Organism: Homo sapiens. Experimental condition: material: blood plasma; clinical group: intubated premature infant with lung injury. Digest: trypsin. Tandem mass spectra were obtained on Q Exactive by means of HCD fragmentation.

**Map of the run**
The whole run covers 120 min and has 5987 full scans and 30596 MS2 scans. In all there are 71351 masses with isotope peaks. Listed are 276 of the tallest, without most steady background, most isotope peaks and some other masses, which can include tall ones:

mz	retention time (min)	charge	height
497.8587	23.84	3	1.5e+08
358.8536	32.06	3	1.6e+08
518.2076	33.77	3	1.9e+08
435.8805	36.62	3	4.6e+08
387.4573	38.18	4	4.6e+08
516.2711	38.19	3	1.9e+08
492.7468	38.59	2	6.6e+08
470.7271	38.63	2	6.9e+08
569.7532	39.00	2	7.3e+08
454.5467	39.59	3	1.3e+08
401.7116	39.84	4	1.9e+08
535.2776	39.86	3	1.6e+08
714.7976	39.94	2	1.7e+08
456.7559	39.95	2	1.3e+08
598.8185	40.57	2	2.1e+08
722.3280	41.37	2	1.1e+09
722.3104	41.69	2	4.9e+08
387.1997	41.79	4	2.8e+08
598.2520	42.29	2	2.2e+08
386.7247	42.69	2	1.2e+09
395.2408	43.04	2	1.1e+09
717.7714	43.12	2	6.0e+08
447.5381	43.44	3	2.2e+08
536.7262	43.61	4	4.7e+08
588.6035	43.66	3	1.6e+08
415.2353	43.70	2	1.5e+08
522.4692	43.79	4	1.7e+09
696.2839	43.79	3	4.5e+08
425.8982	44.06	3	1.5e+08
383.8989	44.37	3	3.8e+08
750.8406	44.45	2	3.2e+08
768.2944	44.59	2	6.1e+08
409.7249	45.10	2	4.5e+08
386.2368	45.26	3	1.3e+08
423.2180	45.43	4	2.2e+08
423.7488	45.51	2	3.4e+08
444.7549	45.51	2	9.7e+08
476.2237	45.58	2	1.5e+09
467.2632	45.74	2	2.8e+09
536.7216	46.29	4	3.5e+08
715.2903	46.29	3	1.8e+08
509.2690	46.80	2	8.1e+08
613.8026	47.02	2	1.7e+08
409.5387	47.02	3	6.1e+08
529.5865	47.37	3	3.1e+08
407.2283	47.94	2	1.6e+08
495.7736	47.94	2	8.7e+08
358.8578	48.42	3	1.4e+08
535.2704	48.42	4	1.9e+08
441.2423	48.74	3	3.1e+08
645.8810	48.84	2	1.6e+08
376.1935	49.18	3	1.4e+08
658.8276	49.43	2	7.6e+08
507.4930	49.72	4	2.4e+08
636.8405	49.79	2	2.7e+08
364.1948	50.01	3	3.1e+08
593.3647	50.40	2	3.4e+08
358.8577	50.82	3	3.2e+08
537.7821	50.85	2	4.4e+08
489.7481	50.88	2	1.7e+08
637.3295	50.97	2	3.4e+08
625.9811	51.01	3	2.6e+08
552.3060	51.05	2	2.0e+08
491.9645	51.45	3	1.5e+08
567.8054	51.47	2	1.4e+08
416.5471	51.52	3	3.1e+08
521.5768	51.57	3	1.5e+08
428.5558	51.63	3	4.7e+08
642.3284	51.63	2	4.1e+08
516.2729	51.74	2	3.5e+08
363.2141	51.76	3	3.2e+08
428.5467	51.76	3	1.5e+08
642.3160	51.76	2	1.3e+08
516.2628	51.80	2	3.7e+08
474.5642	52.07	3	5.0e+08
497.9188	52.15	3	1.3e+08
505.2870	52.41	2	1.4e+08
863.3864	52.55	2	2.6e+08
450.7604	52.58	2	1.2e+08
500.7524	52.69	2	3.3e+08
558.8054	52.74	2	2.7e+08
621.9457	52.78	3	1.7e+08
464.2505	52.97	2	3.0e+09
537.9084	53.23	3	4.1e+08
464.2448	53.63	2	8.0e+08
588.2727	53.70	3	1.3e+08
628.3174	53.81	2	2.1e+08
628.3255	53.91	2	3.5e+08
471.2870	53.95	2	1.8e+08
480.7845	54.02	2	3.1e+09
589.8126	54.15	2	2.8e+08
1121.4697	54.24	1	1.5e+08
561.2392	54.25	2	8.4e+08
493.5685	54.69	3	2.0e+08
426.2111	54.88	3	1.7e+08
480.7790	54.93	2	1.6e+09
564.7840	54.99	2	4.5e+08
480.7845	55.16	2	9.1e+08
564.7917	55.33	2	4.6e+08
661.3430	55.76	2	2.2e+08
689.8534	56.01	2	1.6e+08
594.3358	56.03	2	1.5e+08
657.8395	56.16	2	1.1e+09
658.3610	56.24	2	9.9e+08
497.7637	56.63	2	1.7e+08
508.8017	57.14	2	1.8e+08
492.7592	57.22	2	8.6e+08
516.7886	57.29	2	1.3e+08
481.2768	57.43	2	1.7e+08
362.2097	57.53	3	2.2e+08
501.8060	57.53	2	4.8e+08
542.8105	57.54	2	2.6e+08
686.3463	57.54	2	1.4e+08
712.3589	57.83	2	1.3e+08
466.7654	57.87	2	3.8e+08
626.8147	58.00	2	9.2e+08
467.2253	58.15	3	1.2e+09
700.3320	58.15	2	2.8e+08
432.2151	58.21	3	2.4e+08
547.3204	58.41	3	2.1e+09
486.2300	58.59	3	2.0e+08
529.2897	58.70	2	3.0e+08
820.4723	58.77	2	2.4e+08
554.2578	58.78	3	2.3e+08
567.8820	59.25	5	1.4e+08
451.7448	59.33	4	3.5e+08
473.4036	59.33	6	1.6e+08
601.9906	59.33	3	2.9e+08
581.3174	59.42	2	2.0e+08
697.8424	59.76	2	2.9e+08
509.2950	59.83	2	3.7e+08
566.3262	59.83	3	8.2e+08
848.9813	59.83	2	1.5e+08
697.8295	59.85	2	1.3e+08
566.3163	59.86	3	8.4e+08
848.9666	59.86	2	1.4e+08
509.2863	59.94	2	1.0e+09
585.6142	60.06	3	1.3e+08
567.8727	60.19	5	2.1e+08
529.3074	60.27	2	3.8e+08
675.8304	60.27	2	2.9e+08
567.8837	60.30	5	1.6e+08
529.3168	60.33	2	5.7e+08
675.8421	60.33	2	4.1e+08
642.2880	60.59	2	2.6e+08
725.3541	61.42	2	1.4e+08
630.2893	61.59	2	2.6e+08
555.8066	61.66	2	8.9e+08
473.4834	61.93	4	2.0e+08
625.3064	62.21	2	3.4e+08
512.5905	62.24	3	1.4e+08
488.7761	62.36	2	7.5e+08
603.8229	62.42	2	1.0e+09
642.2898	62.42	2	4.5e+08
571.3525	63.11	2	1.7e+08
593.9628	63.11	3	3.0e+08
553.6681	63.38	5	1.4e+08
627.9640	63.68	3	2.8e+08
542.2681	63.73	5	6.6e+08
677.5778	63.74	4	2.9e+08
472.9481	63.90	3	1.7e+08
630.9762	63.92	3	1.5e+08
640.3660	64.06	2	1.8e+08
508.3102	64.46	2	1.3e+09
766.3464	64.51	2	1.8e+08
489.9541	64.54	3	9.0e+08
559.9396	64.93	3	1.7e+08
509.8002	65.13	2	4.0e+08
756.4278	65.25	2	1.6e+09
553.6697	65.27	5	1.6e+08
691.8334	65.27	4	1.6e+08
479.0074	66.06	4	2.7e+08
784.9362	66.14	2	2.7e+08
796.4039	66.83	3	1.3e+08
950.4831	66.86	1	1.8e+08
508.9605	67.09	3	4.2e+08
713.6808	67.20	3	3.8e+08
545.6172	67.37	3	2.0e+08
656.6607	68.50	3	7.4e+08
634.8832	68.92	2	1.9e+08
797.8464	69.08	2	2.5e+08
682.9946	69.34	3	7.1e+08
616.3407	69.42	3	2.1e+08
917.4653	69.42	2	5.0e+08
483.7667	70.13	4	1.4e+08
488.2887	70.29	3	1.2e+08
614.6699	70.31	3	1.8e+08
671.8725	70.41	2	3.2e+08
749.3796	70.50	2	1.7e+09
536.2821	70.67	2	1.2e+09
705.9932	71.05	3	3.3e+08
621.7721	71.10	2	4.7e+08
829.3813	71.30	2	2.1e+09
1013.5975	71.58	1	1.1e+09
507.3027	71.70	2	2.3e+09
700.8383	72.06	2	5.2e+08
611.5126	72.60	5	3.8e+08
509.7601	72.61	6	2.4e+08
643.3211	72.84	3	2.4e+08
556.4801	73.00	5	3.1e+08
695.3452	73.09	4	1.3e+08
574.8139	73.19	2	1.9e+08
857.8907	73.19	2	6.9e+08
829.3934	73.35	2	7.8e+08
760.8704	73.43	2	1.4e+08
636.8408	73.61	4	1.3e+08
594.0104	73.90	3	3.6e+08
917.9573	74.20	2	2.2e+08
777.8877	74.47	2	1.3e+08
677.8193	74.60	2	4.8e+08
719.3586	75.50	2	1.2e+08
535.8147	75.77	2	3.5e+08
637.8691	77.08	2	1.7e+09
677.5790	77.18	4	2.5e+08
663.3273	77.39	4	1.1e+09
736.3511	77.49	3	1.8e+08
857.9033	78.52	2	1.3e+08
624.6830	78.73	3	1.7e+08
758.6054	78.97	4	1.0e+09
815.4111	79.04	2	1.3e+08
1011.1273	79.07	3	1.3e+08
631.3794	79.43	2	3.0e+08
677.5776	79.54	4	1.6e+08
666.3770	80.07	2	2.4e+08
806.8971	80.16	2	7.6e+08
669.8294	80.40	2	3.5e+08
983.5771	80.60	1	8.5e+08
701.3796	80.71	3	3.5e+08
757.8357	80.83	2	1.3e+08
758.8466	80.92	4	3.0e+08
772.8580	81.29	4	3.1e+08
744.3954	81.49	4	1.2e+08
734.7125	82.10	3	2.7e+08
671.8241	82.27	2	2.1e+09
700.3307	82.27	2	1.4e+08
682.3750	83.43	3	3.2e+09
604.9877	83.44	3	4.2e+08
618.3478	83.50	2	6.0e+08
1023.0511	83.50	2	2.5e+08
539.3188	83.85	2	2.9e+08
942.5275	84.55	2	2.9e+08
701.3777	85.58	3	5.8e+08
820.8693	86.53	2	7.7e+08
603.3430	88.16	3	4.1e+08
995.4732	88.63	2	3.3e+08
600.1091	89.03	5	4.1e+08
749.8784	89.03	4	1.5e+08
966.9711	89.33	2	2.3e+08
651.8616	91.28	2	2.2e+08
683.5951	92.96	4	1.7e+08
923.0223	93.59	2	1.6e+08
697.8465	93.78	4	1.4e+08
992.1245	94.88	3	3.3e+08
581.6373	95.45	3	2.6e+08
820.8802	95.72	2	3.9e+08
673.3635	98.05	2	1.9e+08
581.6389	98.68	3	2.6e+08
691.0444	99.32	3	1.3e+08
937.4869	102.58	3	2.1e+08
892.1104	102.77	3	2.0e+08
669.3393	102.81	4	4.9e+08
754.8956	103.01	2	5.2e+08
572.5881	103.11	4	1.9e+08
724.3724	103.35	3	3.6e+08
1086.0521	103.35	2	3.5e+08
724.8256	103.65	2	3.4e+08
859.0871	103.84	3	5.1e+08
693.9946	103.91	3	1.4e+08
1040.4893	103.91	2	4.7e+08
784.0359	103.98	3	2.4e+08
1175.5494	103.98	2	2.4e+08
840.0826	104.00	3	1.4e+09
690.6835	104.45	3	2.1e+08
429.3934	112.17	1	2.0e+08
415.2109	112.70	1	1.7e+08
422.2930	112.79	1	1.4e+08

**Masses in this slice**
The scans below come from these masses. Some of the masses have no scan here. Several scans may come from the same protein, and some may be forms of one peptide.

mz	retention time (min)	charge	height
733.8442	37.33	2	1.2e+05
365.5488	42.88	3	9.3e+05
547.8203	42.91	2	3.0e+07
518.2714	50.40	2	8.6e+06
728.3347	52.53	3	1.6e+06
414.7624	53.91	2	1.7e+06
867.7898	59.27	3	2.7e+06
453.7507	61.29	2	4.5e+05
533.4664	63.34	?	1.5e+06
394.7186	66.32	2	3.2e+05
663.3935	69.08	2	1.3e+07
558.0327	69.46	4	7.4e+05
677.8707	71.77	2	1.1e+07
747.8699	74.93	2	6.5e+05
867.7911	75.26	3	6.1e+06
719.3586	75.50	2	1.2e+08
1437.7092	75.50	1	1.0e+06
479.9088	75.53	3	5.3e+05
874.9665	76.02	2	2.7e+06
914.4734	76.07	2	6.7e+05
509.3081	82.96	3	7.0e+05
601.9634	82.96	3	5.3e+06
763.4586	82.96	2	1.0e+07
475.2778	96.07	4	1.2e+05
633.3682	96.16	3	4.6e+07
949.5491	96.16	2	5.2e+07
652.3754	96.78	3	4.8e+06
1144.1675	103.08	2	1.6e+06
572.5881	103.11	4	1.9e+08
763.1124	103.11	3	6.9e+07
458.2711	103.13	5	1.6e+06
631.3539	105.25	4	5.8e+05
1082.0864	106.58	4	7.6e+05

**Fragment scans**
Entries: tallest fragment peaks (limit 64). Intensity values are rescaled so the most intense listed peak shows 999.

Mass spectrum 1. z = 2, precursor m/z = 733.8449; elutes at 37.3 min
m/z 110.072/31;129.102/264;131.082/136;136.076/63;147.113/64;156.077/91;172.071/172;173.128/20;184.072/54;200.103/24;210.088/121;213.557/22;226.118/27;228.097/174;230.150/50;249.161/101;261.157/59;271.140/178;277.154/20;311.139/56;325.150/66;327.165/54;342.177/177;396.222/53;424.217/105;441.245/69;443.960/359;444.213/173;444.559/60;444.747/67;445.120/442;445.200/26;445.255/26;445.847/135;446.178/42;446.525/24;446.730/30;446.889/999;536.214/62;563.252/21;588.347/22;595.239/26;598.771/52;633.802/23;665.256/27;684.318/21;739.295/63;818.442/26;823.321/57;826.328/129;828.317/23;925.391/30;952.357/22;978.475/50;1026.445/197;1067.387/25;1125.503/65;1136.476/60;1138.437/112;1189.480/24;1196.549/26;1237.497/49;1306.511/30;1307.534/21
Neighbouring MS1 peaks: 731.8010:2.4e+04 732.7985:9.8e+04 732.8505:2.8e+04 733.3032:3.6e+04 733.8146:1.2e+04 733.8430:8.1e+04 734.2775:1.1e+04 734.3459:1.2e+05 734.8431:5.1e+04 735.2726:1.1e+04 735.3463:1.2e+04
Peak annotations:
| m/z | ion |
|---|---|
| 110.07 | H immonium |
| 156.08 | y1 |
| 172.07 | b2 |
| 271.14 | b3 |
| 325.15 | b4-NH3 |
| 342.18 | b4 |
| 424.22 | b5-NH3 |
| 441.25 | b5 |
| 563.25 | y10++ |
| 598.77 | y11++ |
| 739.30 | y6 |
| 826.33 | y7 |
| 925.39 | y8 |
| 1026.45 | y9 |
| 1125.50 | y10 |
| 1196.55 | y11 |
Proposed sequence: GNVAVTVSGHTC[Carbamidomethyl]QH
Confidence: 98%
Protein: Plasminogen (PLG, P00747)

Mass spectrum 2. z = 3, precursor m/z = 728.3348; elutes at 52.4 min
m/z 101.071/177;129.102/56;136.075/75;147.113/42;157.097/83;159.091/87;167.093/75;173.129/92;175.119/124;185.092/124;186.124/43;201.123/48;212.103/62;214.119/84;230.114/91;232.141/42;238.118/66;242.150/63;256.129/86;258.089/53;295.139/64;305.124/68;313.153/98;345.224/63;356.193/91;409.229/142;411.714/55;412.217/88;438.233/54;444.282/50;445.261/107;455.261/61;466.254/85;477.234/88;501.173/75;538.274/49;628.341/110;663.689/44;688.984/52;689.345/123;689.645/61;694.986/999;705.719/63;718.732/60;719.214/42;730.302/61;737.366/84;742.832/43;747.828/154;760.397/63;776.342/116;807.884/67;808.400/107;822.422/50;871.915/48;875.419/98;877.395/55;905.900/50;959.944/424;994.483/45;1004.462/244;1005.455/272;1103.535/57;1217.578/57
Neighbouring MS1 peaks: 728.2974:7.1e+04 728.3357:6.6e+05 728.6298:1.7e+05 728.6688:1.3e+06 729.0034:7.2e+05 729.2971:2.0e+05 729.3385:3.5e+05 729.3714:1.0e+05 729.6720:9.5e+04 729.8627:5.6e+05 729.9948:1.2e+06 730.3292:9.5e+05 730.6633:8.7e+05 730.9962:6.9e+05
Peak annotations: -
Proposed sequence: none found

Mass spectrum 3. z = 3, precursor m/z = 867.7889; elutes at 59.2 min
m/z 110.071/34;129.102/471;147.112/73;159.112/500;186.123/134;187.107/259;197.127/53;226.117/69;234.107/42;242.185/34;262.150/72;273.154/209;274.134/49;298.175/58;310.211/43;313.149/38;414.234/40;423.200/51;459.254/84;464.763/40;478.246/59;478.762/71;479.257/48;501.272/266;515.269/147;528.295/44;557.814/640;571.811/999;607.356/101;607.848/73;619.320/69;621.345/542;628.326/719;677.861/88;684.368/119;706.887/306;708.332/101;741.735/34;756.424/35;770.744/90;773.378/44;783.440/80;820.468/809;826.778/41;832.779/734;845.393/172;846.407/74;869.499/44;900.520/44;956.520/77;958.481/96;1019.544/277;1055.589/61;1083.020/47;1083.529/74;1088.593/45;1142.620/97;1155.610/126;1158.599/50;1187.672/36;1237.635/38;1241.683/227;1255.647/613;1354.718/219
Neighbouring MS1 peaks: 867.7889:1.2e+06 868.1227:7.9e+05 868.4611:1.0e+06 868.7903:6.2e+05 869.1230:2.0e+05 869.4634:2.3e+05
Peak annotations: -
Proposed sequence: unassigned

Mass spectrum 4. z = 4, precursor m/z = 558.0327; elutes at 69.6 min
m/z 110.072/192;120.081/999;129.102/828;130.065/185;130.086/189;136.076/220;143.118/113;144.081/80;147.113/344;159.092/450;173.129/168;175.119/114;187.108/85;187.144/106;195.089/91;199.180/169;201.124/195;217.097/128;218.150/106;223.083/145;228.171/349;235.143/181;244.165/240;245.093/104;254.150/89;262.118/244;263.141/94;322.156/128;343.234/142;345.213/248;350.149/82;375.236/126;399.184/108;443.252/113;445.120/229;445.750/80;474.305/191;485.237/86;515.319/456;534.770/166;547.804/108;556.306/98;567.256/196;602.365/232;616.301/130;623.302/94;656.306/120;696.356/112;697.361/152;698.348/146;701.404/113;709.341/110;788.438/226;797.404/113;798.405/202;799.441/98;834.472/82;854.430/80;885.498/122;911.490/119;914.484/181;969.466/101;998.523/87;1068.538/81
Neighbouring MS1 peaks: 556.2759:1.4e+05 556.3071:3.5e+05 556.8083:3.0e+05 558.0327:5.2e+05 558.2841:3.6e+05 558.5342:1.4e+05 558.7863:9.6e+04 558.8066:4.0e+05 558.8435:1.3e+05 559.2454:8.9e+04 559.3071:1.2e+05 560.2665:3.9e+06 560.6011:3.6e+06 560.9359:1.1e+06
Peak annotations:
| m/z | ion |
|---|---|
| 110.07 | H immonium |
| 129.10 | a1 |
| 159.09 | W immonium |
| 175.12 | y1 |
| 228.17 | a2 |
| 375.24 | y3 |
| 443.25 | y7++ |
| 474.31 | y4 |
| 602.37 | y5 |
| 788.44 | y6 |
| 885.50 | y7 |
Proposed sequence: [Carbamidomethyl]-VVGGC[Carbamidomethyl]VAHPHSWPWQVSLR
Confidence: 20%
Also possible: VVGGC[Carbamidomethyl]VAHPH[Carbamidomethyl]SWPWQVSLR - 5%; VVGGC[Carbamidomethyl]VAH[Carbamidomethyl]PHSWPWQVSLR - 5%; none of these - 70%
Protein: Plasminogen (PLG, P00747), if the peptide is right

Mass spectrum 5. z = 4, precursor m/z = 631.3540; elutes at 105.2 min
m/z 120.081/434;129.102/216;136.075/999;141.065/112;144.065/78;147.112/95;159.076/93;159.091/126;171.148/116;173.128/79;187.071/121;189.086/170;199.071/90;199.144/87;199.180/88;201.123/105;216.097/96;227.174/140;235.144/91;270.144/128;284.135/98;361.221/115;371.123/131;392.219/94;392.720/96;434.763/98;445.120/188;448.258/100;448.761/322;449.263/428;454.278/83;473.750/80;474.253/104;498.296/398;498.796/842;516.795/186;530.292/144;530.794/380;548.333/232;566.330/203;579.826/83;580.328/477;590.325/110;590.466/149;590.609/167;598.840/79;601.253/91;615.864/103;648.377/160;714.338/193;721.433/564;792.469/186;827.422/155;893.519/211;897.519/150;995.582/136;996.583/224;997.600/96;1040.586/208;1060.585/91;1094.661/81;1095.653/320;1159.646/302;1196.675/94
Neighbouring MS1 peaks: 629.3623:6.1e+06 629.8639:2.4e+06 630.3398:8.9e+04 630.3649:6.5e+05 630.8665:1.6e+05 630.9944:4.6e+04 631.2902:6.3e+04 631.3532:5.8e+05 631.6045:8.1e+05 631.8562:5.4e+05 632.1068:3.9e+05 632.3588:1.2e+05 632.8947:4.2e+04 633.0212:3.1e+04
Peak annotations:
| m/z | ion |
|---|---|
| 120.08 | F immonium |
| 129.10 | y1-H2O |
| 147.11 | y1 |
| 159.08 | a2 |
| 187.07 | b2 |
| 270.14 | internal TAP |
| 361.22 | y6++ |
| 454.28 | y3 |
| 590.33 | y11-NH3++ |
| 598.84 | y11++ |
| 601.25 | b6 |
| 648.38 | y12++ |
| 714.34 | b7 |
| 721.43 | y6 |
| 792.47 | y7 |
| 827.42 | b8 |
| 893.52 | y8 |
| 1040.59 | y9 |
| 1196.68 | y11 |
Proposed sequence: ADSQAQLLLSTVVGVFTAPGLH[Carbamidomethyl]LK
Confidence: 70%
Also possible: none of these - 30%
Protein: Angiotensinogen (AGT, P01019), if the peptide is right

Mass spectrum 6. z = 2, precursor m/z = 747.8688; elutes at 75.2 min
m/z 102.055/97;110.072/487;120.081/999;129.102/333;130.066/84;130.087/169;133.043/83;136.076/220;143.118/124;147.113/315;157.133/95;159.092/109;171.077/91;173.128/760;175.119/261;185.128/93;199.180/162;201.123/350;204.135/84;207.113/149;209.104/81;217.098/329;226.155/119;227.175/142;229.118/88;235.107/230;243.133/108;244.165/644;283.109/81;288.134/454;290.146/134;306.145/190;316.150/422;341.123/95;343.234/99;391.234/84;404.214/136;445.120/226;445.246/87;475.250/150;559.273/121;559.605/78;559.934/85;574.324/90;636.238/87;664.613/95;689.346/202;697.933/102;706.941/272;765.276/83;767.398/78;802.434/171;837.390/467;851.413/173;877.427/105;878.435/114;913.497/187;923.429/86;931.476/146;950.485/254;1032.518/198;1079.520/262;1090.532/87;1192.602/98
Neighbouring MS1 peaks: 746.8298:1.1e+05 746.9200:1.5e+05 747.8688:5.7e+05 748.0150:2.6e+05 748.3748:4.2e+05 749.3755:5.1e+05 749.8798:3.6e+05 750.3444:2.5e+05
Peak annotations:
| m/z | ion |
|---|---|
| 102.06 | E immonium |
| 120.08 | F immonium |
| 129.10 | y1-H2O |
| 130.09 | y1-NH3 |
| 147.11 | y1 |
| 173.13 | a2 |
| 201.12 | b2 |
| 316.15 | b3 |
| 404.21 | y3 |
| 475.25 | y4 |
| 574.32 | y5 |
| 689.35 | y6 |
| 802.43 | y7 |
| 931.48 | y8 |
| 1032.52 | y9 |
Proposed sequence: SLDFTELDVAAE[Carbamidomethyl]K
Confidence: 75%
Also possible: none of these - 25%
Protein: Angiotensinogen (AGT, P01019), if the peptide is right

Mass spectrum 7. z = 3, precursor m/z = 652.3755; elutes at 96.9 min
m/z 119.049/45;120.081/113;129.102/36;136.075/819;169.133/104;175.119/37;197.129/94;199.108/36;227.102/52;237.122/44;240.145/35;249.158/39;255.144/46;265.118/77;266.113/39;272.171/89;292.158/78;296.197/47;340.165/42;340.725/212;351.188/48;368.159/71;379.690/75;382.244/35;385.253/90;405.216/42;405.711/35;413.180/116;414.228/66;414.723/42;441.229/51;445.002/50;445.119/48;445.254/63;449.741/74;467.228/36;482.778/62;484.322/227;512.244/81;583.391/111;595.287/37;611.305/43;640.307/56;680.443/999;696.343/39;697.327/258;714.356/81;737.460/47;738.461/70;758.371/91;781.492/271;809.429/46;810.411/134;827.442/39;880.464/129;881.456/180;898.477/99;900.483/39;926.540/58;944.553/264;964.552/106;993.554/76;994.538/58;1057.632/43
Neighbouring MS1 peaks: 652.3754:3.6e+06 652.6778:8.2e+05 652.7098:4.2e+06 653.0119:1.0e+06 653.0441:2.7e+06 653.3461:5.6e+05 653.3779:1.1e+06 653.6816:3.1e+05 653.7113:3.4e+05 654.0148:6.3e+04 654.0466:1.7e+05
Peak annotations: -
Proposed sequence: not identified

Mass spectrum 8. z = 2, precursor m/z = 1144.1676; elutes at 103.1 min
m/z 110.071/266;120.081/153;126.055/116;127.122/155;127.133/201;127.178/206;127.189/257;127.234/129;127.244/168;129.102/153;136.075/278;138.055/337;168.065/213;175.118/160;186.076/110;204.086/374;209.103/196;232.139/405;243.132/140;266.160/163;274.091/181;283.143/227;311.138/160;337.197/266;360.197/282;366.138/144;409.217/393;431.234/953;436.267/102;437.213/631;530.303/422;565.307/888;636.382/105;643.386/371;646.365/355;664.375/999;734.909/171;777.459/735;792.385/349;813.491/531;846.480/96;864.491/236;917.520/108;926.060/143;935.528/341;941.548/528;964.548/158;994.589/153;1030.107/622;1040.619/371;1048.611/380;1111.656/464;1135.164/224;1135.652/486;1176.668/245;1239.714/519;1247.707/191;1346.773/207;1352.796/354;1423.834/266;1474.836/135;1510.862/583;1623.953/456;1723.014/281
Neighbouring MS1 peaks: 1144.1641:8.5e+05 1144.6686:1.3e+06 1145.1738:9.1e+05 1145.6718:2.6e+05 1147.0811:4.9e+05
Peak annotations:
| m/z | ion |
|---|---|
| 110.07 | H immonium |
| 175.12 | y1 |
| 209.10 | internal AH |
| 232.14 | y2 |
| 266.16 | internal HK |
| 337.20 | internal AHK |
| 360.20 | y3 |
| 409.22 | a4 |
| 431.23 | y4 |
| 436.27 | internal AHKV |
| 437.21 | b4 |
| 530.30 | y5 |
| 565.31 | b5 |
| 636.38 | a6 |
| 643.39 | y6 |
| 646.37 | b6-H2O |
| 664.38 | b6 |
| 777.46 | b7 |
| 813.49 | y8 |
| 846.48 | b8-H2O |
| 864.49 | b8 |
| 917.52 | b9-H2O |
| 926.06 | y18++ |
| 935.53 | b9 |
| 941.55 | y9 |
| 994.59 | y19++ |
| 1030.11 | y20++ |
| 1040.62 | y10 |
| 1048.61 | b10 |
| 1111.66 | y11 |
| 1135.16 | precursor-H2O++ |
| 1135.65 | precursor-NH3++ |
| 1176.67 | b11 |
| 1239.71 | y12 |
| 1247.71 | b12 |
| 1346.77 | b13 |
| 1352.80 | y13 |
| 1423.83 | y14 |
| 1474.84 | b14 |
| 1510.86 | y15 |
| 1623.95 | y16 |
| 1723.01 | y17 |
Proposed sequence: LDAHKVLSALQAVQGLLVAQGR
Confidence: 99%
Protein: Angiotensinogen (AGT, P01019)

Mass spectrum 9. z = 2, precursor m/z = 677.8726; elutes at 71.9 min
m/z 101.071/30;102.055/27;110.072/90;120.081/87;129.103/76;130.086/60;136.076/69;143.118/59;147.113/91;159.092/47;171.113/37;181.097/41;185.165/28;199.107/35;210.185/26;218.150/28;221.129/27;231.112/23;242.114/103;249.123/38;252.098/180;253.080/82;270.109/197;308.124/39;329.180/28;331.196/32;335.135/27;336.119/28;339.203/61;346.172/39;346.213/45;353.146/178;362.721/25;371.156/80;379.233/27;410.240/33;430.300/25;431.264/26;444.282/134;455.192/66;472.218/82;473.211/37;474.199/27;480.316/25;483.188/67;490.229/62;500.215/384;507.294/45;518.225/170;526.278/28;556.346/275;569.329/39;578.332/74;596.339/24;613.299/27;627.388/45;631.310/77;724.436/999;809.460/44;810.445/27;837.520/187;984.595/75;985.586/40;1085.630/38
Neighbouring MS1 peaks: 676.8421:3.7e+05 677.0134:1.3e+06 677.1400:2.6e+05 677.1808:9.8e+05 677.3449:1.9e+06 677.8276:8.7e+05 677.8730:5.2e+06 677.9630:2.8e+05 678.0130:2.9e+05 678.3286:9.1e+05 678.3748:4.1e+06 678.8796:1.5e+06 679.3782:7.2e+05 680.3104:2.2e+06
Peak annotations:
| m/z | ion |
|---|---|
| 101.07 | Q immonium |
| 120.08 | F immonium |
| 129.10 | y1-H2O |
| 130.09 | y1-NH3 |
| 147.11 | y1 |
| 171.11 | internal PT-CO |
| 181.10 | internal PT-H2O |
| 199.11 | internal PT |
| 218.15 | y2 |
| 221.13 | internal TF-CO |
| 231.11 | internal TF-H2O |
| 242.11 | a2 |
| 249.12 | internal TF |
| 252.10 | b2-H2O |
| 270.11 | b2 |
| 329.18 | y3-NH3 |
| 339.20 | internal PIQ |
| 346.21 | y3 |
| 353.15 | b3-H2O |
| 362.72 | y7++ |
| 371.16 | b3 |
| 379.23 | internal IPAP |
| 410.24 | internal APIQ |
| 490.23 | a4 |
| 500.22 | b4-H2O |
| 507.29 | internal PAPIQ |
| 518.23 | b4 |
| 556.35 | y5 |
| 578.33 | internal PAPIQA |
| 613.30 | b5-H2O |
| 627.39 | y6 |
| 631.31 | b5 |
| 724.44 | y7 |
| 837.52 | y8 |
| 984.60 | y9 |
| 1085.63 | y10 |
Proposed sequence: [Carbamidomethyl]-DPTFIPAPIQAK
Confidence: 65%
Also possible: D[Carbamidomethyl]PTFIPAPIQAK - 5%; none of these - 30%
Protein: Angiotensinogen (AGT, P01019), if the peptide is right

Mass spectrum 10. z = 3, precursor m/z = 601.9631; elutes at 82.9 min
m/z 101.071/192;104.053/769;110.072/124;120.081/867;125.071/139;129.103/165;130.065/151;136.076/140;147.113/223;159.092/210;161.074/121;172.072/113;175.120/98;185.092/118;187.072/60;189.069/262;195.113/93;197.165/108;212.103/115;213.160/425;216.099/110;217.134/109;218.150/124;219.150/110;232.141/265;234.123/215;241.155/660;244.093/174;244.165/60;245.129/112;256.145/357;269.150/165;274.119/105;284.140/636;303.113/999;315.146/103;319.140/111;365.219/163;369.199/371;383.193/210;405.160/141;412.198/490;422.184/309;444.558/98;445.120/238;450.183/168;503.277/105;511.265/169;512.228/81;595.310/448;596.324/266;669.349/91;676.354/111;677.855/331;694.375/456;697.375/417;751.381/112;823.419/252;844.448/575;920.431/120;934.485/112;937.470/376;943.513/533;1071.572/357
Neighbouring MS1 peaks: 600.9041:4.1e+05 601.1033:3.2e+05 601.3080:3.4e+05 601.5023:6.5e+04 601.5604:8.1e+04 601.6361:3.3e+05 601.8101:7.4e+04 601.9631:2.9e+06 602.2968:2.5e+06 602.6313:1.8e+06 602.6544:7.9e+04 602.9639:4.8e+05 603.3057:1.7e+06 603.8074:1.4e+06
Peak annotations:
| m/z | ion |
|---|---|
| 101.07 | Q immonium |
| 104.05 | M immonium |
| 110.07 | H immonium |
| 120.08 | F immonium |
| 159.09 | W immonium |
| 161.07 | a2 |
| 172.07 | internal GN |
| 175.12 | y1 |
| 189.07 | b2 |
| 216.10 | internal TN |
| 217.13 | internal FP-CO |
| 232.14 | y2 |
| 245.13 | internal FP |
| 256.15 | internal PW-CO |
| 284.14 | internal PW |
| 303.11 | b3 |
| 315.15 | internal WQ |
| 319.14 | internal GNF |
| 369.20 | y3 |
| 412.20 | internal PWQ |
| 422.18 | a4 |
| 450.18 | b4 |
| 511.27 | internal PWQV |
| 596.32 | y5 |
| 677.86 | y11++ |
| 697.38 | y6 |
| 844.45 | y7 |
| 943.51 | y8 |
| 1071.57 | y9 |
Proposed sequence: MGNFPWQVFTNIHGR
Confidence: 99%
Protein: Complement C1r subcomponent (C1R, P00736)

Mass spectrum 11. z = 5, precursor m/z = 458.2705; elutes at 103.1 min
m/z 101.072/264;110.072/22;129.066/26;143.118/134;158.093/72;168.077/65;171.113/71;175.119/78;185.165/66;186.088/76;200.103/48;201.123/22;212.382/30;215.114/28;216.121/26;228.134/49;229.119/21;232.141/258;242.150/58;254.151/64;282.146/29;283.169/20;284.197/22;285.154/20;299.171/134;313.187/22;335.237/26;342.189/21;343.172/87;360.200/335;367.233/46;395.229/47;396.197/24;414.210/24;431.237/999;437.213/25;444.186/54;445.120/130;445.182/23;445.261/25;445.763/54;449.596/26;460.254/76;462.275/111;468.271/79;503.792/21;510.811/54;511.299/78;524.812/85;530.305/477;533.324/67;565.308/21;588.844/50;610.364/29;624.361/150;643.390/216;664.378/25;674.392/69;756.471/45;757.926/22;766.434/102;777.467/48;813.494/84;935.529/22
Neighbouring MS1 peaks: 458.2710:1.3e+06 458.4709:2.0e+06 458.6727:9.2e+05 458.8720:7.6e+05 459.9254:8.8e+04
The same neutral mass as scan 8, at another charge and at about the same time. Recurring here: scan 8's b9, y1, y2, y3, y4, y5, y6 and y8.
Peak annotations:
| m/z | ion |
|---|---|
| 101.07 | Q immonium |
| 110.07 | H immonium |
| 143.12 | internal AV-CO |
| 158.09 | y1-NH3 |
| 171.11 | internal AV |
| 175.12 | y1 |
| 186.09 | internal QG |
| 200.10 | internal QA |
| 201.12 | a2 |
| 215.11 | y2-NH3 |
| 216.12 | y4++ |
| 228.13 | internal VQ |
| 229.12 | b2 |
| 232.14 | y2 |
| 242.15 | internal LQ |
| 282.15 | b3-H2O |
| 284.20 | internal GLL |
| 285.15 | internal VQG |
| 299.17 | internal QAV |
| 313.19 | internal ALQ |
| 342.19 | y3-H2O |
| 343.17 | y3-NH3 |
| 360.20 | y3 |
| 414.21 | y4-NH3 |
| 431.24 | y4 |
| 437.21 | b4 |
| 449.60 | b13+++ |
| 468.27 | b9++ |
| 511.30 | b15+++ |
| 524.81 | b10++ |
| 530.31 | y5 |
| 565.31 | b5 |
| 588.84 | b11++ |
| 624.36 | b12++ |
| 643.39 | y6 |
| 664.38 | b6 |
| 756.47 | y7 |
| 757.93 | b15-NH3++ |
| 766.43 | b15++ |
| 777.47 | b7 |
| 813.49 | y8 |
| 935.53 | b9 |
Proposed sequence: LDAHKVLSALQAVQGLLVAQGR
Confidence: 99%
Protein: Angiotensinogen (AGT, P01019)

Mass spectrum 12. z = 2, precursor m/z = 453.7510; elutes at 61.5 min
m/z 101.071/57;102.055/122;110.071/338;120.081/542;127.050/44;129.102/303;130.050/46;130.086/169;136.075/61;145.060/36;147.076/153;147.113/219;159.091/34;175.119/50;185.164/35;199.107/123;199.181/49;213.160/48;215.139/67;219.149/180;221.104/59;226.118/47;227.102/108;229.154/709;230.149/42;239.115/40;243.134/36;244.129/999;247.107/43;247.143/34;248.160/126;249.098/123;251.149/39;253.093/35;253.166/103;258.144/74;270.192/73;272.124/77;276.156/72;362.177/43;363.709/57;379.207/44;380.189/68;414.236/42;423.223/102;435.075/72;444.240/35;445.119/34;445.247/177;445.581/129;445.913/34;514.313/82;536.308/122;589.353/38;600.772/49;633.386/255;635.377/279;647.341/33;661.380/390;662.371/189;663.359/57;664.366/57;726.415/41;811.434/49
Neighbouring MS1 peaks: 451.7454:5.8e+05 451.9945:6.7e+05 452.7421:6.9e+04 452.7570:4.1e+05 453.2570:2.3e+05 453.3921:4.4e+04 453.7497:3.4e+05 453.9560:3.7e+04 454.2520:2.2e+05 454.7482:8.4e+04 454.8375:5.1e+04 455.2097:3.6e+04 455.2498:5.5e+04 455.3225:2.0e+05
Peak annotations:
| m/z | ion |
|---|---|
| 102.06 | E immonium |
| 120.08 | F immonium |
| 129.10 | y1-H2O |
| 130.09 | y1-NH3 |
| 145.06 | a1 |
| 147.11 | y1 |
| 244.13 | a2 |
| 258.14 | y2-H2O |
| 272.12 | b2 |
| 276.16 | y2 |
| 423.22 | y3 |
| 536.31 | y4 |
| 635.38 | y5 |
Proposed sequence: [Carbamidomethyl]-DVVLFEK
Confidence: 65%
Also possible: D[Carbamidomethyl]VVLFEK - 5%; none of these - 30%
Protein: Plasminogen (PLG, P00747) (or a close relative), if the peptide is right

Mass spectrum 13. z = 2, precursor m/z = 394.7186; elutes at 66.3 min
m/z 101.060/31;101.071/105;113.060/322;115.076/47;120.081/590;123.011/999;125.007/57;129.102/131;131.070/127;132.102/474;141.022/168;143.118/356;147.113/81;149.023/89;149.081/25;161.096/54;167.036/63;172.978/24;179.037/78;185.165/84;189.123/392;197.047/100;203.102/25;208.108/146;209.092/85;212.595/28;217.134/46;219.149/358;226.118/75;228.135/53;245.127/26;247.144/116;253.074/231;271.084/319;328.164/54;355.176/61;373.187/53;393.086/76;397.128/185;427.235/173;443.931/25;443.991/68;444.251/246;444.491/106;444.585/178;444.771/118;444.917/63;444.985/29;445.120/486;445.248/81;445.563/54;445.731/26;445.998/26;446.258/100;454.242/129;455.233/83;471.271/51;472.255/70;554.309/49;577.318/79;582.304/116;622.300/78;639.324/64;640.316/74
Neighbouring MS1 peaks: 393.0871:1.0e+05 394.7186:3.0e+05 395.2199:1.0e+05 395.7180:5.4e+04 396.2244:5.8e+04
Peak annotations:
| m/z | ion |
|---|---|
| 101.07 | a1 |
| 120.08 | F immonium |
| 132.10 | y1 |
| 189.12 | y2 |
| 208.11 | b2-H2O |
| 209.09 | b2-NH3 |
| 226.12 | b2 |
| 355.18 | b3-H2O |
| 373.19 | b3 |
| 454.24 | b4-H2O |
| 455.23 | b4-NH3 |
| 472.26 | b4 |
| 582.30 | b5-H2O |
| 639.32 | b6-H2O |
Proposed sequence: QPFVQGL
Confidence: 95%
Protein: Angiotensinogen (AGT, P01019)

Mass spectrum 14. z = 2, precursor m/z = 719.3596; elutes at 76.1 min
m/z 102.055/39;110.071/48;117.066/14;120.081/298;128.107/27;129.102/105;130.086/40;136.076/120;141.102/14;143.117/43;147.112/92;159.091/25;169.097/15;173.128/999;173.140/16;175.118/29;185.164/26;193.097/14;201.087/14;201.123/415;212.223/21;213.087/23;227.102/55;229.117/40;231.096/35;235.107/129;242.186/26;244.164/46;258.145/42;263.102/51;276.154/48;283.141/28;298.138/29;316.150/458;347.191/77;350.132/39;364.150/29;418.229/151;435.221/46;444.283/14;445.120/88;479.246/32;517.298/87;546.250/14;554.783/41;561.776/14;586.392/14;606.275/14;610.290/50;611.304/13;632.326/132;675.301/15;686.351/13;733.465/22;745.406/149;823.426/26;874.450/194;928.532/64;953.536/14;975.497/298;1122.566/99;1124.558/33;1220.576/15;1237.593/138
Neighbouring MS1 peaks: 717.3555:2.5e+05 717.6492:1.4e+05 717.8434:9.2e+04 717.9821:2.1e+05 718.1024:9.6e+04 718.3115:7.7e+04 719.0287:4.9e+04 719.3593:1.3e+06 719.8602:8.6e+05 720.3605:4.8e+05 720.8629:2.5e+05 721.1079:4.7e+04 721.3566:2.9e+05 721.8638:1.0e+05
Peak annotations:
| m/z | ion |
|---|---|
| 102.06 | E immonium |
| 120.08 | F immonium |
| 129.10 | y1-H2O |
| 130.09 | y1-NH3 |
| 147.11 | y1 |
| 173.13 | a2 |
| 201.09 | internal AE |
| 201.12 | b2 |
| 213.09 | internal TE-H2O |
| 229.12 | internal LD |
| 231.10 | internal TE |
| 235.11 | internal DF-CO |
| 258.15 | y2-H2O |
| 263.10 | internal DF |
| 276.15 | y2 |
| 298.14 | b3-H2O |
| 316.15 | b3 |
| 347.19 | y3 |
| 364.15 | internal DFT |
| 418.23 | y4 |
| 479.25 | y9-H2O++ |
| 517.30 | y5 |
| 546.25 | b5-H2O |
| 610.29 | y11-H2O++ |
| 632.33 | y6 |
| 675.30 | b6-H2O |
| 745.41 | y7 |
| 874.45 | y8 |
| 975.50 | y9 |
| 1122.57 | y10 |
| 1220.58 | y11-NH3 |
| 1237.59 | y11 |
Proposed sequence: SLDFTELDVAAEK
Confidence: 99%
Protein: Angiotensinogen (AGT, P01019)

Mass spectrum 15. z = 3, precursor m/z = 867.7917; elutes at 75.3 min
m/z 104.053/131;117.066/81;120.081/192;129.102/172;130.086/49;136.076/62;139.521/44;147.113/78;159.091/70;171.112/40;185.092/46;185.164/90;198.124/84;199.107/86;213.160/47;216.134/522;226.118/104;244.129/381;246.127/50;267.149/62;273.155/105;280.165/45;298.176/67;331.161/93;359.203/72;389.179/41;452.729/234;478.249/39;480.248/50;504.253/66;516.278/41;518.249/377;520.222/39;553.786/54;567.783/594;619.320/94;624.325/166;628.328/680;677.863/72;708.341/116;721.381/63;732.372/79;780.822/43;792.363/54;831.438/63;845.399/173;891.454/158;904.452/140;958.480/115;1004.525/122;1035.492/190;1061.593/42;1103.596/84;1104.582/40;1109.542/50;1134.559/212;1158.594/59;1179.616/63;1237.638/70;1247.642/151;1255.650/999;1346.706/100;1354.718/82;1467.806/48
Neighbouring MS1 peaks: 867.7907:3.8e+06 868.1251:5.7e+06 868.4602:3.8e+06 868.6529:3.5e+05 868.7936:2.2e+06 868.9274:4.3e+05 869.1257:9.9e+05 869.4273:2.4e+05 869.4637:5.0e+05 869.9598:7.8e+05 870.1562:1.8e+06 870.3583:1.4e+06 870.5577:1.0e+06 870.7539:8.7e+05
Peak annotations:
| m/z | ion |
|---|---|
| 104.05 | M immonium |
| 120.08 | F immonium |
| 159.09 | W immonium |
| 677.86 | y11++ |
| 958.48 | y16-NH3++ |
| 1354.72 | y11 |
Proposed sequence: IIGGQKAKMGN[Deamidated]FPWQVFTNIHGR selected as M+1
Confidence: 25%
Also possible: IIGGQKAKMGNFPWQVFTNIHGR selected as M+2 - 10%; IIGGQ[Deamidated]KAKMGNFPWQVFTNIHGR selected as M+1 - 5%; none of these - 60%
Protein: Complement C1r subcomponent (C1R, P00736), if the peptide is right

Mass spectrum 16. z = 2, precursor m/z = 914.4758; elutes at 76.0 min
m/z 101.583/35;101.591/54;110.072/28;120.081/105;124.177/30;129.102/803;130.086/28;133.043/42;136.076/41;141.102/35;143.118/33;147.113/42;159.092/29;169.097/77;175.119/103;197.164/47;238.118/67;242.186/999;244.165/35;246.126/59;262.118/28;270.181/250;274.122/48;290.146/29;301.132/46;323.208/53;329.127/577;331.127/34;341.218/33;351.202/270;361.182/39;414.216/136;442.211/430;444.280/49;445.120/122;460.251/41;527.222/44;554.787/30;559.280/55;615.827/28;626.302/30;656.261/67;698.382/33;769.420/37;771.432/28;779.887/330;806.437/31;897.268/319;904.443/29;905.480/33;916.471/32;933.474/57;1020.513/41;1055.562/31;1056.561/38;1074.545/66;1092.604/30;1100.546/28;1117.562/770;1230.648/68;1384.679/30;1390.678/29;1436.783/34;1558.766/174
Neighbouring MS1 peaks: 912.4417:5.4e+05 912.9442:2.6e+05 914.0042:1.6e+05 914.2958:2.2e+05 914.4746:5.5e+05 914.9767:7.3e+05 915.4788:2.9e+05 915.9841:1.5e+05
Peak annotations:
| m/z | ion |
|---|---|
| 129.10 | a1 |
| 133.04 | C(cam) immonium |
| 136.08 | Y immonium |
| 141.10 | internal PA-CO |
| 169.10 | internal PA |
| 175.12 | y1 |
| 242.19 | a2 |
| 246.13 | internal C[Carbamidomethyl]L-CO |
| 270.18 | b2 |
| 274.12 | internal C[Carbamidomethyl]L |
| 290.15 | y2 |
| 329.13 | internal PAC[Carbamidomethyl] |
| 361.18 | y3 |
| 442.21 | internal IPAC[Carbamidomethyl] |
| 460.25 | y4 |
| 559.28 | y10++ |
| 615.83 | y11++ |
| 779.89 | y14++ |
| 933.47 | y8 |
| 1020.51 | y9 |
| 1100.55 | y10-NH3 |
| 1117.56 | y10 |
| 1230.65 | y11 |
| 1390.68 | y12 |
| 1558.77 | y14 |
Proposed sequence: [Carbamidomethyl]-VIPAC[Carbamidomethyl]LPSPNYVVADR
Confidence: 70%
Also possible: none of these - 30%
Protein: Plasminogen (PLG, P00747), if the peptide is right

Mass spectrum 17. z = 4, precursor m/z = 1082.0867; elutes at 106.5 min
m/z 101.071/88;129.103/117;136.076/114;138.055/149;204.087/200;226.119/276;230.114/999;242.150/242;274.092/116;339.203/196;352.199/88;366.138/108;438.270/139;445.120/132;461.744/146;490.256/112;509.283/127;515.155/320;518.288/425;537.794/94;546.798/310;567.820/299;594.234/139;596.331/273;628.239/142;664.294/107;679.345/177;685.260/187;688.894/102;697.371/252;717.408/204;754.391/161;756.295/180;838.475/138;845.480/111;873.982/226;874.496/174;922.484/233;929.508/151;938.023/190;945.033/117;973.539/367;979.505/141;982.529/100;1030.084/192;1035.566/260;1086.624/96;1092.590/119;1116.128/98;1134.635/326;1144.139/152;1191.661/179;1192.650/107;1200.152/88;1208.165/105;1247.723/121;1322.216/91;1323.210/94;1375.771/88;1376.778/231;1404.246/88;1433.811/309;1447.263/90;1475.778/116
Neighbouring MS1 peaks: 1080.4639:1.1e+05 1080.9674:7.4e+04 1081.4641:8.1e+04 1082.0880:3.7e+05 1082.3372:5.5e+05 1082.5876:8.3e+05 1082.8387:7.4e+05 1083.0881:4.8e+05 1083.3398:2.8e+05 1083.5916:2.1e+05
Peak annotations:
| m/z | ion |
|---|---|
| 101.07 | Q immonium |
| 129.10 | y1-H2O |
| 136.08 | Y immonium |
| 226.12 | internal PQ |
| 242.15 | internal QL |
| 339.20 | internal PQL |
| 352.20 | b3 |
| 438.27 | internal PQLV |
| 461.74 | b8++ |
| 509.28 | b9-H2O++ |
| 518.29 | b9++ |
| 567.82 | b10++ |
| 697.37 | b6 |
| 717.41 | y12++ |
| 838.48 | y14++ |
| 845.48 | y7 |
| 873.98 | y15++ |
| 922.48 | b8 |
| 929.51 | y16-NH3++ |
| 938.02 | y16++ |
| 973.54 | y17++ |
| 1030.08 | y18++ |
| 1035.57 | b9 |
| 1086.62 | y19++ |
| 1134.64 | b10 |
| 1144.14 | y20++ |
| 1208.17 | y21++ |
| 1247.72 | b11 |
| 1322.22 | y23++ |
| 1375.77 | b12 |
| 1433.81 | y12 |
| 1447.26 | y25++ |
| 1475.78 | y26++ |
Proposed sequence: TIHLTMPQLVLQGSYDLQDLLAQAELPAILH[Carbamidomethyl]TELNLQK
Confidence: 30%
Also possible: TIHLTMPQLVLQGSYDLQDLLAQAE[Carbamidomethyl]LPAILHTELNLQK - 25%; none of these - 45%
Protein: Angiotensinogen (AGT, P01019), if the peptide is right

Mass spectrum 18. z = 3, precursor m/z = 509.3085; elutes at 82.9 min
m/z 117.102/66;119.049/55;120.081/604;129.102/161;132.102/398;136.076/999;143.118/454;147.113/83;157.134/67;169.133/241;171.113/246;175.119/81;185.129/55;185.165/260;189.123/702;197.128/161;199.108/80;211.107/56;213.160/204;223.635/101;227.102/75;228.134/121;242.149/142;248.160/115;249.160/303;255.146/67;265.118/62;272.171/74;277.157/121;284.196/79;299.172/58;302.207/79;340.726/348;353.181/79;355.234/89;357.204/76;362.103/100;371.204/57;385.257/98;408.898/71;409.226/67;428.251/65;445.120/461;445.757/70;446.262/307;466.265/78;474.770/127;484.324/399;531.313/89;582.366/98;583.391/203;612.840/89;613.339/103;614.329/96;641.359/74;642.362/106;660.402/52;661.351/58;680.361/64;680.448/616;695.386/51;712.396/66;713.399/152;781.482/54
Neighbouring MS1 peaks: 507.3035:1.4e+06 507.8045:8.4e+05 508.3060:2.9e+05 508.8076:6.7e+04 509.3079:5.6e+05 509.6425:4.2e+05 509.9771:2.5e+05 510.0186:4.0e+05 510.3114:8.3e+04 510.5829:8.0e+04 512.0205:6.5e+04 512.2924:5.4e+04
Peak annotations:
| m/z | ion |
|---|---|
| 136.08 | Y immonium |
| 175.12 | y1 |
| 211.11 | b2-NH3 |
| 228.13 | b2 |
| 242.15 | internal GLA |
| 255.15 | y2-NH3 |
| 272.17 | y2 |
| 299.17 | internal QGL |
| 340.73 | y6++ |
| 355.23 | internal GLAL |
| 385.26 | y3 |
| 484.32 | y4 |
| 582.37 | b6 |
| 583.39 | y5 |
| 680.45 | y6 |
| 781.48 | y7 |
Proposed sequence: VQGLALYTPVVLPR
Confidence: 99%
Protein: Angiotensinogen (AGT, P01019)

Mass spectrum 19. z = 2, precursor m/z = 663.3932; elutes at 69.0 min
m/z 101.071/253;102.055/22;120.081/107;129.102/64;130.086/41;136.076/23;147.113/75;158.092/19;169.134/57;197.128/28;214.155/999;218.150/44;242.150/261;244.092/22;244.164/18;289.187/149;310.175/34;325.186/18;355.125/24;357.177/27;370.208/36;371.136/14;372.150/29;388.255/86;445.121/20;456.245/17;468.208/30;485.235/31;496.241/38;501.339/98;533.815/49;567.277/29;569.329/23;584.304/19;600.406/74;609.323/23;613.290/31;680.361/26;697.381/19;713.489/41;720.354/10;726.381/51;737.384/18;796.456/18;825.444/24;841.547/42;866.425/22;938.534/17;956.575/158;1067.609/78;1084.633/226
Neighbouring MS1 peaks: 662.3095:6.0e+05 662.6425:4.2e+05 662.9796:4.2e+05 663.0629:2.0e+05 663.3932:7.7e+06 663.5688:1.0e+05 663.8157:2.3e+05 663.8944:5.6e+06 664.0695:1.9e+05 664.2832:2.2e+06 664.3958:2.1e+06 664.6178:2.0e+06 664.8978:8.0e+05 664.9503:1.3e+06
Peak annotations:
| m/z | ion |
|---|---|
| 101.07 | a1 |
| 129.10 | y1-H2O |
| 130.09 | y1-NH3 |
| 147.11 | y1 |
| 214.16 | a2 |
| 218.15 | y2 |
| 242.15 | b2 |
| 244.09 | internal QD |
| 289.19 | y3 |
| 357.18 | internal LQD |
| 370.21 | b3 |
| 372.15 | internal QDQ |
| 388.26 | y4 |
| 456.25 | internal DQLV |
| 468.21 | b4-NH3 |
| 485.24 | b4 |
| 501.34 | y5 |
| 533.82 | y10-H2O++ |
| 600.41 | y6 |
| 613.29 | b5 |
| 713.49 | y7 |
| 726.38 | b6 |
| 825.44 | b7 |
| 841.55 | y8 |
| 938.53 | b8 |
| 956.58 | y9 |
| 1067.61 | y10-NH3 |
| 1084.63 | y10 |
Proposed sequence: [Carbamidomethyl]-ALQDQLVLVAAK
Confidence: 50%
Also possible: none of these - 50%
Protein: Angiotensinogen (AGT, P01019), if the peptide is right

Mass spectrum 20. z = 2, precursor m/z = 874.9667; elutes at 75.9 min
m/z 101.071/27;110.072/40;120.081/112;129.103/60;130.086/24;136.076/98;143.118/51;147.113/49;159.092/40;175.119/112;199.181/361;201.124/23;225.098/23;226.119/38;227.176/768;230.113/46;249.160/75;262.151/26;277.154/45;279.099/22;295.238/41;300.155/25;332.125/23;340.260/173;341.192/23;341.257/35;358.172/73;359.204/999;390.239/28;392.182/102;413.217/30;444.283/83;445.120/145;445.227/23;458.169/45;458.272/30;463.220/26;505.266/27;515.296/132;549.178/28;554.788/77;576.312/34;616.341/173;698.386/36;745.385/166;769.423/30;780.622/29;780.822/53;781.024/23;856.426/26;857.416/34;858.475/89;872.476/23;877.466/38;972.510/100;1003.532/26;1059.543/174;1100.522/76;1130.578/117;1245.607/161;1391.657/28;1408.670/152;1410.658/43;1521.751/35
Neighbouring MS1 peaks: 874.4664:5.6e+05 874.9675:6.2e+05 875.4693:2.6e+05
Peak annotations:
| m/z | ion |
|---|---|
| 136.08 | Y immonium |
| 175.12 | y1 |
| 199.18 | a2 |
| 227.18 | b2 |
| 249.16 | internal IY-CO |
| 262.15 | y2 |
| 277.15 | internal IY |
| 279.10 | internal YD |
| 340.26 | b3 |
| 341.19 | y3-H2O |
| 359.20 | y3 |
| 390.24 | internal LIY |
| 392.18 | internal IYD |
| 458.27 | y4 |
| 463.22 | internal IYDA |
| 505.27 | internal LIYD |
| 515.30 | y5 |
| 616.34 | y6 |
| 745.39 | y7 |
| 858.48 | y8 |
| 972.51 | y9 |
| 1059.54 | y10 |
| 1130.58 | y11 |
| 1245.61 | y12 |
| 1408.67 | y13 |
| 1521.75 | y14 |
Proposed sequence: LLIYDASNLETGVPSR selected as M+1
Confidence: 90%

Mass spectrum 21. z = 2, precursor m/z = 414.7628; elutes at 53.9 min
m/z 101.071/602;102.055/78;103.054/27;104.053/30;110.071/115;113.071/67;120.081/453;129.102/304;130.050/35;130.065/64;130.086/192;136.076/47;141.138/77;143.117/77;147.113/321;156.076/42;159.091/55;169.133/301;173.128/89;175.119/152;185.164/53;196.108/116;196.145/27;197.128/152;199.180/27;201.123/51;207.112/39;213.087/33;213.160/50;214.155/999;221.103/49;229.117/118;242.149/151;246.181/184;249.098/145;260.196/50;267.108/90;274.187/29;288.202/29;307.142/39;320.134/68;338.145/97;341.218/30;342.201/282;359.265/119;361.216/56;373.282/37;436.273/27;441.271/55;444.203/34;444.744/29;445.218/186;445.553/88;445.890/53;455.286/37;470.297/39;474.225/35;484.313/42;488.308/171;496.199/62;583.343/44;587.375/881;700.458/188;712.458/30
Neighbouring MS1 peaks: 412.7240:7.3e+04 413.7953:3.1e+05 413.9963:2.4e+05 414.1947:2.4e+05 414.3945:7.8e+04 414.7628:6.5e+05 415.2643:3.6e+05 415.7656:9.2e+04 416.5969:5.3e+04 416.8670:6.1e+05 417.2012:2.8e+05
Peak annotations:
| m/z | ion |
|---|---|
| 101.07 | a1 |
| 102.06 | E immonium |
| 129.10 | y1-H2O |
| 130.09 | y1-NH3 |
| 147.11 | y1 |
| 185.16 | internal LV-CO |
| 201.12 | internal VE-CO |
| 213.16 | internal LV |
| 214.16 | a2 |
| 229.12 | internal VE |
| 242.15 | b2 |
| 246.18 | y2 |
| 341.22 | b3 |
| 342.20 | internal LVE |
| 359.27 | y3 |
| 441.27 | internal VELV |
| 455.29 | internal LVEL |
| 470.30 | y4-H2O |
| 488.31 | y4 |
| 583.34 | b5 |
| 587.38 | y5 |
| 700.46 | y6 |
Proposed sequence: [Carbamidomethyl]-ALVELVK
Confidence: 35%
Also possible: [Carbamidomethyl]-ALEVLVK - 30%; none of these - 35%

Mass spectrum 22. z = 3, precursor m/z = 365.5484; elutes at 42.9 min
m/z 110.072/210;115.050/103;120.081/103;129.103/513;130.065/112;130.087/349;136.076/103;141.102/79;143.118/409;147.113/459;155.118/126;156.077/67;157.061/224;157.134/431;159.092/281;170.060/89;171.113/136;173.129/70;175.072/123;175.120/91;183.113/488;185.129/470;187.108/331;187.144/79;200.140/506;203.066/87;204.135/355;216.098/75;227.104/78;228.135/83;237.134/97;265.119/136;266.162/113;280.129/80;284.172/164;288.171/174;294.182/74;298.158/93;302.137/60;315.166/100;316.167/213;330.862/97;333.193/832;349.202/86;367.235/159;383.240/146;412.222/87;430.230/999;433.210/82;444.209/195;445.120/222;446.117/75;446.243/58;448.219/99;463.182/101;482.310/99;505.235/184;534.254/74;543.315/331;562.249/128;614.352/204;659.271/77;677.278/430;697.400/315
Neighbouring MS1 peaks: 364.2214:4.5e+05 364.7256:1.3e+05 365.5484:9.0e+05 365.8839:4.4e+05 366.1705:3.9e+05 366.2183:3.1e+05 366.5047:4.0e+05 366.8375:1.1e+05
Peak annotations:
| m/z | ion |
|---|---|
| 110.07 | H immonium |
| 129.10 | y1-H2O |
| 130.09 | y1-NH3 |
| 147.11 | y1 |
| 200.14 | a2 |
| 228.14 | b2 |
| 266.16 | y2-H2O |
| 284.17 | y2 |
| 349.20 | y6++ |
| 383.24 | y3 |
| 482.31 | y4 |
| 697.40 | y6 |
Proposed sequence: NLAVSQVVHK
Confidence: 99%
Protein: Alpha-1-antichymotrypsin (SERPINA3, P01011)

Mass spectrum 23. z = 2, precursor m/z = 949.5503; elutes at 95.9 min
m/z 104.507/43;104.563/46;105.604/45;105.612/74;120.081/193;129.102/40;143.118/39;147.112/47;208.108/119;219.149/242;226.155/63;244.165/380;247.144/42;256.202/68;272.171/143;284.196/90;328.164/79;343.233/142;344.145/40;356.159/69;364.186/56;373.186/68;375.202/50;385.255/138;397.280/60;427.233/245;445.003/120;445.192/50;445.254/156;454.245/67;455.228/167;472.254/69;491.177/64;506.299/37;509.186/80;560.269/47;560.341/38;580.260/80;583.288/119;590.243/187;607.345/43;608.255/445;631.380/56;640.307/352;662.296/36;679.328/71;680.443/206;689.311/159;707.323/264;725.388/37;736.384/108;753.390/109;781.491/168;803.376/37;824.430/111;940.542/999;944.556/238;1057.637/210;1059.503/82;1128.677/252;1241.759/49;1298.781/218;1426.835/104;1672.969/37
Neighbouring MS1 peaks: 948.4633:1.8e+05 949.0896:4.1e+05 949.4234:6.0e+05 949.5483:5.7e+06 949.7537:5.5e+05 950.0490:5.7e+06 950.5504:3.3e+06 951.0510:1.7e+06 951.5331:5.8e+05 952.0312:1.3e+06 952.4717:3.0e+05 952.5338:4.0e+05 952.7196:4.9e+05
Against scan 18, this peptide measures about 372.18 Da heavier. The peaks in common include that scan's y2, y3, y6 and y7.
Peak annotations:
| m/z | ion |
|---|---|
| 120.08 | F immonium |
| 208.11 | b2-H2O |
| 219.15 | internal FV-CO |
| 247.14 | internal FV |
| 272.17 | y2 |
| 356.16 | b3-NH3 |
| 373.19 | b3 |
| 375.20 | internal FVQ |
| 385.26 | y3 |
| 454.25 | b4-H2O |
| 455.23 | b4-NH3 |
| 472.25 | b4 |
| 583.29 | b5-NH3 |
| 640.31 | b6-NH3 |
| 680.44 | y6 |
| 753.39 | b7-NH3 |
| 781.49 | y7 |
| 824.43 | b8-NH3 |
| 940.54 | precursor-H2O++ |
| 944.56 | y8 |
| 1057.64 | y9 |
| 1128.68 | y10 |
| 1241.76 | y11 |
| 1298.78 | y12 |
| 1426.84 | y13 |
| 1672.97 | y15 |
Proposed sequence: QPFVQGLALYTPVVLPR
Confidence: 99%
Protein: Angiotensinogen (AGT, P01019)

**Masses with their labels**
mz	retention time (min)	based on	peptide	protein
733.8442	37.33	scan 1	GNVAVTVSGHTC[Carbamidomethyl]QH	PLG
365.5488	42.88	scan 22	NLAVSQVVHK	SERPINA3
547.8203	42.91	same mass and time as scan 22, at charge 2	NLAVSQVVHK	SERPINA3
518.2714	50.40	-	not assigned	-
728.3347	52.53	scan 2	not assigned	-
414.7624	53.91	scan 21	[Carbamidomethyl]-ALVELVK (only a guess)	-
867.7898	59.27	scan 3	not assigned	-
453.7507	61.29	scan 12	[Carbamidomethyl]-DVVLFEK (uncertain)	PLG (or a close relative), if the peptide is right
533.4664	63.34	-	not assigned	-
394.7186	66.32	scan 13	QPFVQGL	AGT
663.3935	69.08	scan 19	[Carbamidomethyl]-ALQDQLVLVAAK (uncertain)	AGT, if the peptide is right
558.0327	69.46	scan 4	[Carbamidomethyl]-VVGGC[Carbamidomethyl]VAHPHSWPWQVSLR (only a guess)	PLG, if the peptide is right
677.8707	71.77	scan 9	[Carbamidomethyl]-DPTFIPAPIQAK (uncertain)	AGT, if the peptide is right
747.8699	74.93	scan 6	SLDFTELDVAAE[Carbamidomethyl]K (uncertain)	AGT, if the peptide is right
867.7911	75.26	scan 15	IIGGQKAKMGN[Deamidated]FPWQVFTNIHGR selected as M+1 (only a guess)	C1R, if the peptide is right
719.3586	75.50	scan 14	SLDFTELDVAAEK	AGT
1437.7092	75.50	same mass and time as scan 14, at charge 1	SLDFTELDVAAEK	AGT
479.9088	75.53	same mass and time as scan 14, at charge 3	SLDFTELDVAAEK	AGT
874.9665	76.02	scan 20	LLIYDASNLETGVPSR selected as M+1	-
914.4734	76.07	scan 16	[Carbamidomethyl]-VIPAC[Carbamidomethyl]LPSPNYVVADR (uncertain)	PLG, if the peptide is right
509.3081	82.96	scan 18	VQGLALYTPVVLPR	AGT
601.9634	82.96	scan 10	MGNFPWQVFTNIHGR	C1R
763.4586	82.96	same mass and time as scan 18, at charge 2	VQGLALYTPVVLPR	AGT
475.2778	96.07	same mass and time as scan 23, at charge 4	QPFVQGLALYTPVVLPR	AGT
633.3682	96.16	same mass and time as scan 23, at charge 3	QPFVQGLALYTPVVLPR	AGT
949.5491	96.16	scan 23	QPFVQGLALYTPVVLPR	AGT
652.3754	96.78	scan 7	not assigned	-
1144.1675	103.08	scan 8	LDAHKVLSALQAVQGLLVAQGR	AGT
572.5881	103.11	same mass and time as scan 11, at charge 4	LDAHKVLSALQAVQGLLVAQGR	AGT
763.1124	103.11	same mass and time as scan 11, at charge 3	LDAHKVLSALQAVQGLLVAQGR	AGT
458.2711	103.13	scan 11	LDAHKVLSALQAVQGLLVAQGR	AGT
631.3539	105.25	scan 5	ADSQAQLLLSTVVGVFTAPGLH[Carbamidomethyl]LK (uncertain)	AGT, if the peptide is right
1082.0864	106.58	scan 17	TIHLTMPQLVLQGSYDLQDLLAQAELPAILH[Carbamidomethyl]TELNLQK (only a guess)	AGT, if the peptide is right

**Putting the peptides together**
- Scans 8, 11, 13, 14, 18 and 23: 5 peptides of Angiotensinogen (AGT, P01019). These scans cover residues 166-187 and 212-241 of its 476 residues. Scans 5, 6, 9, 17 and 19 may belong here too.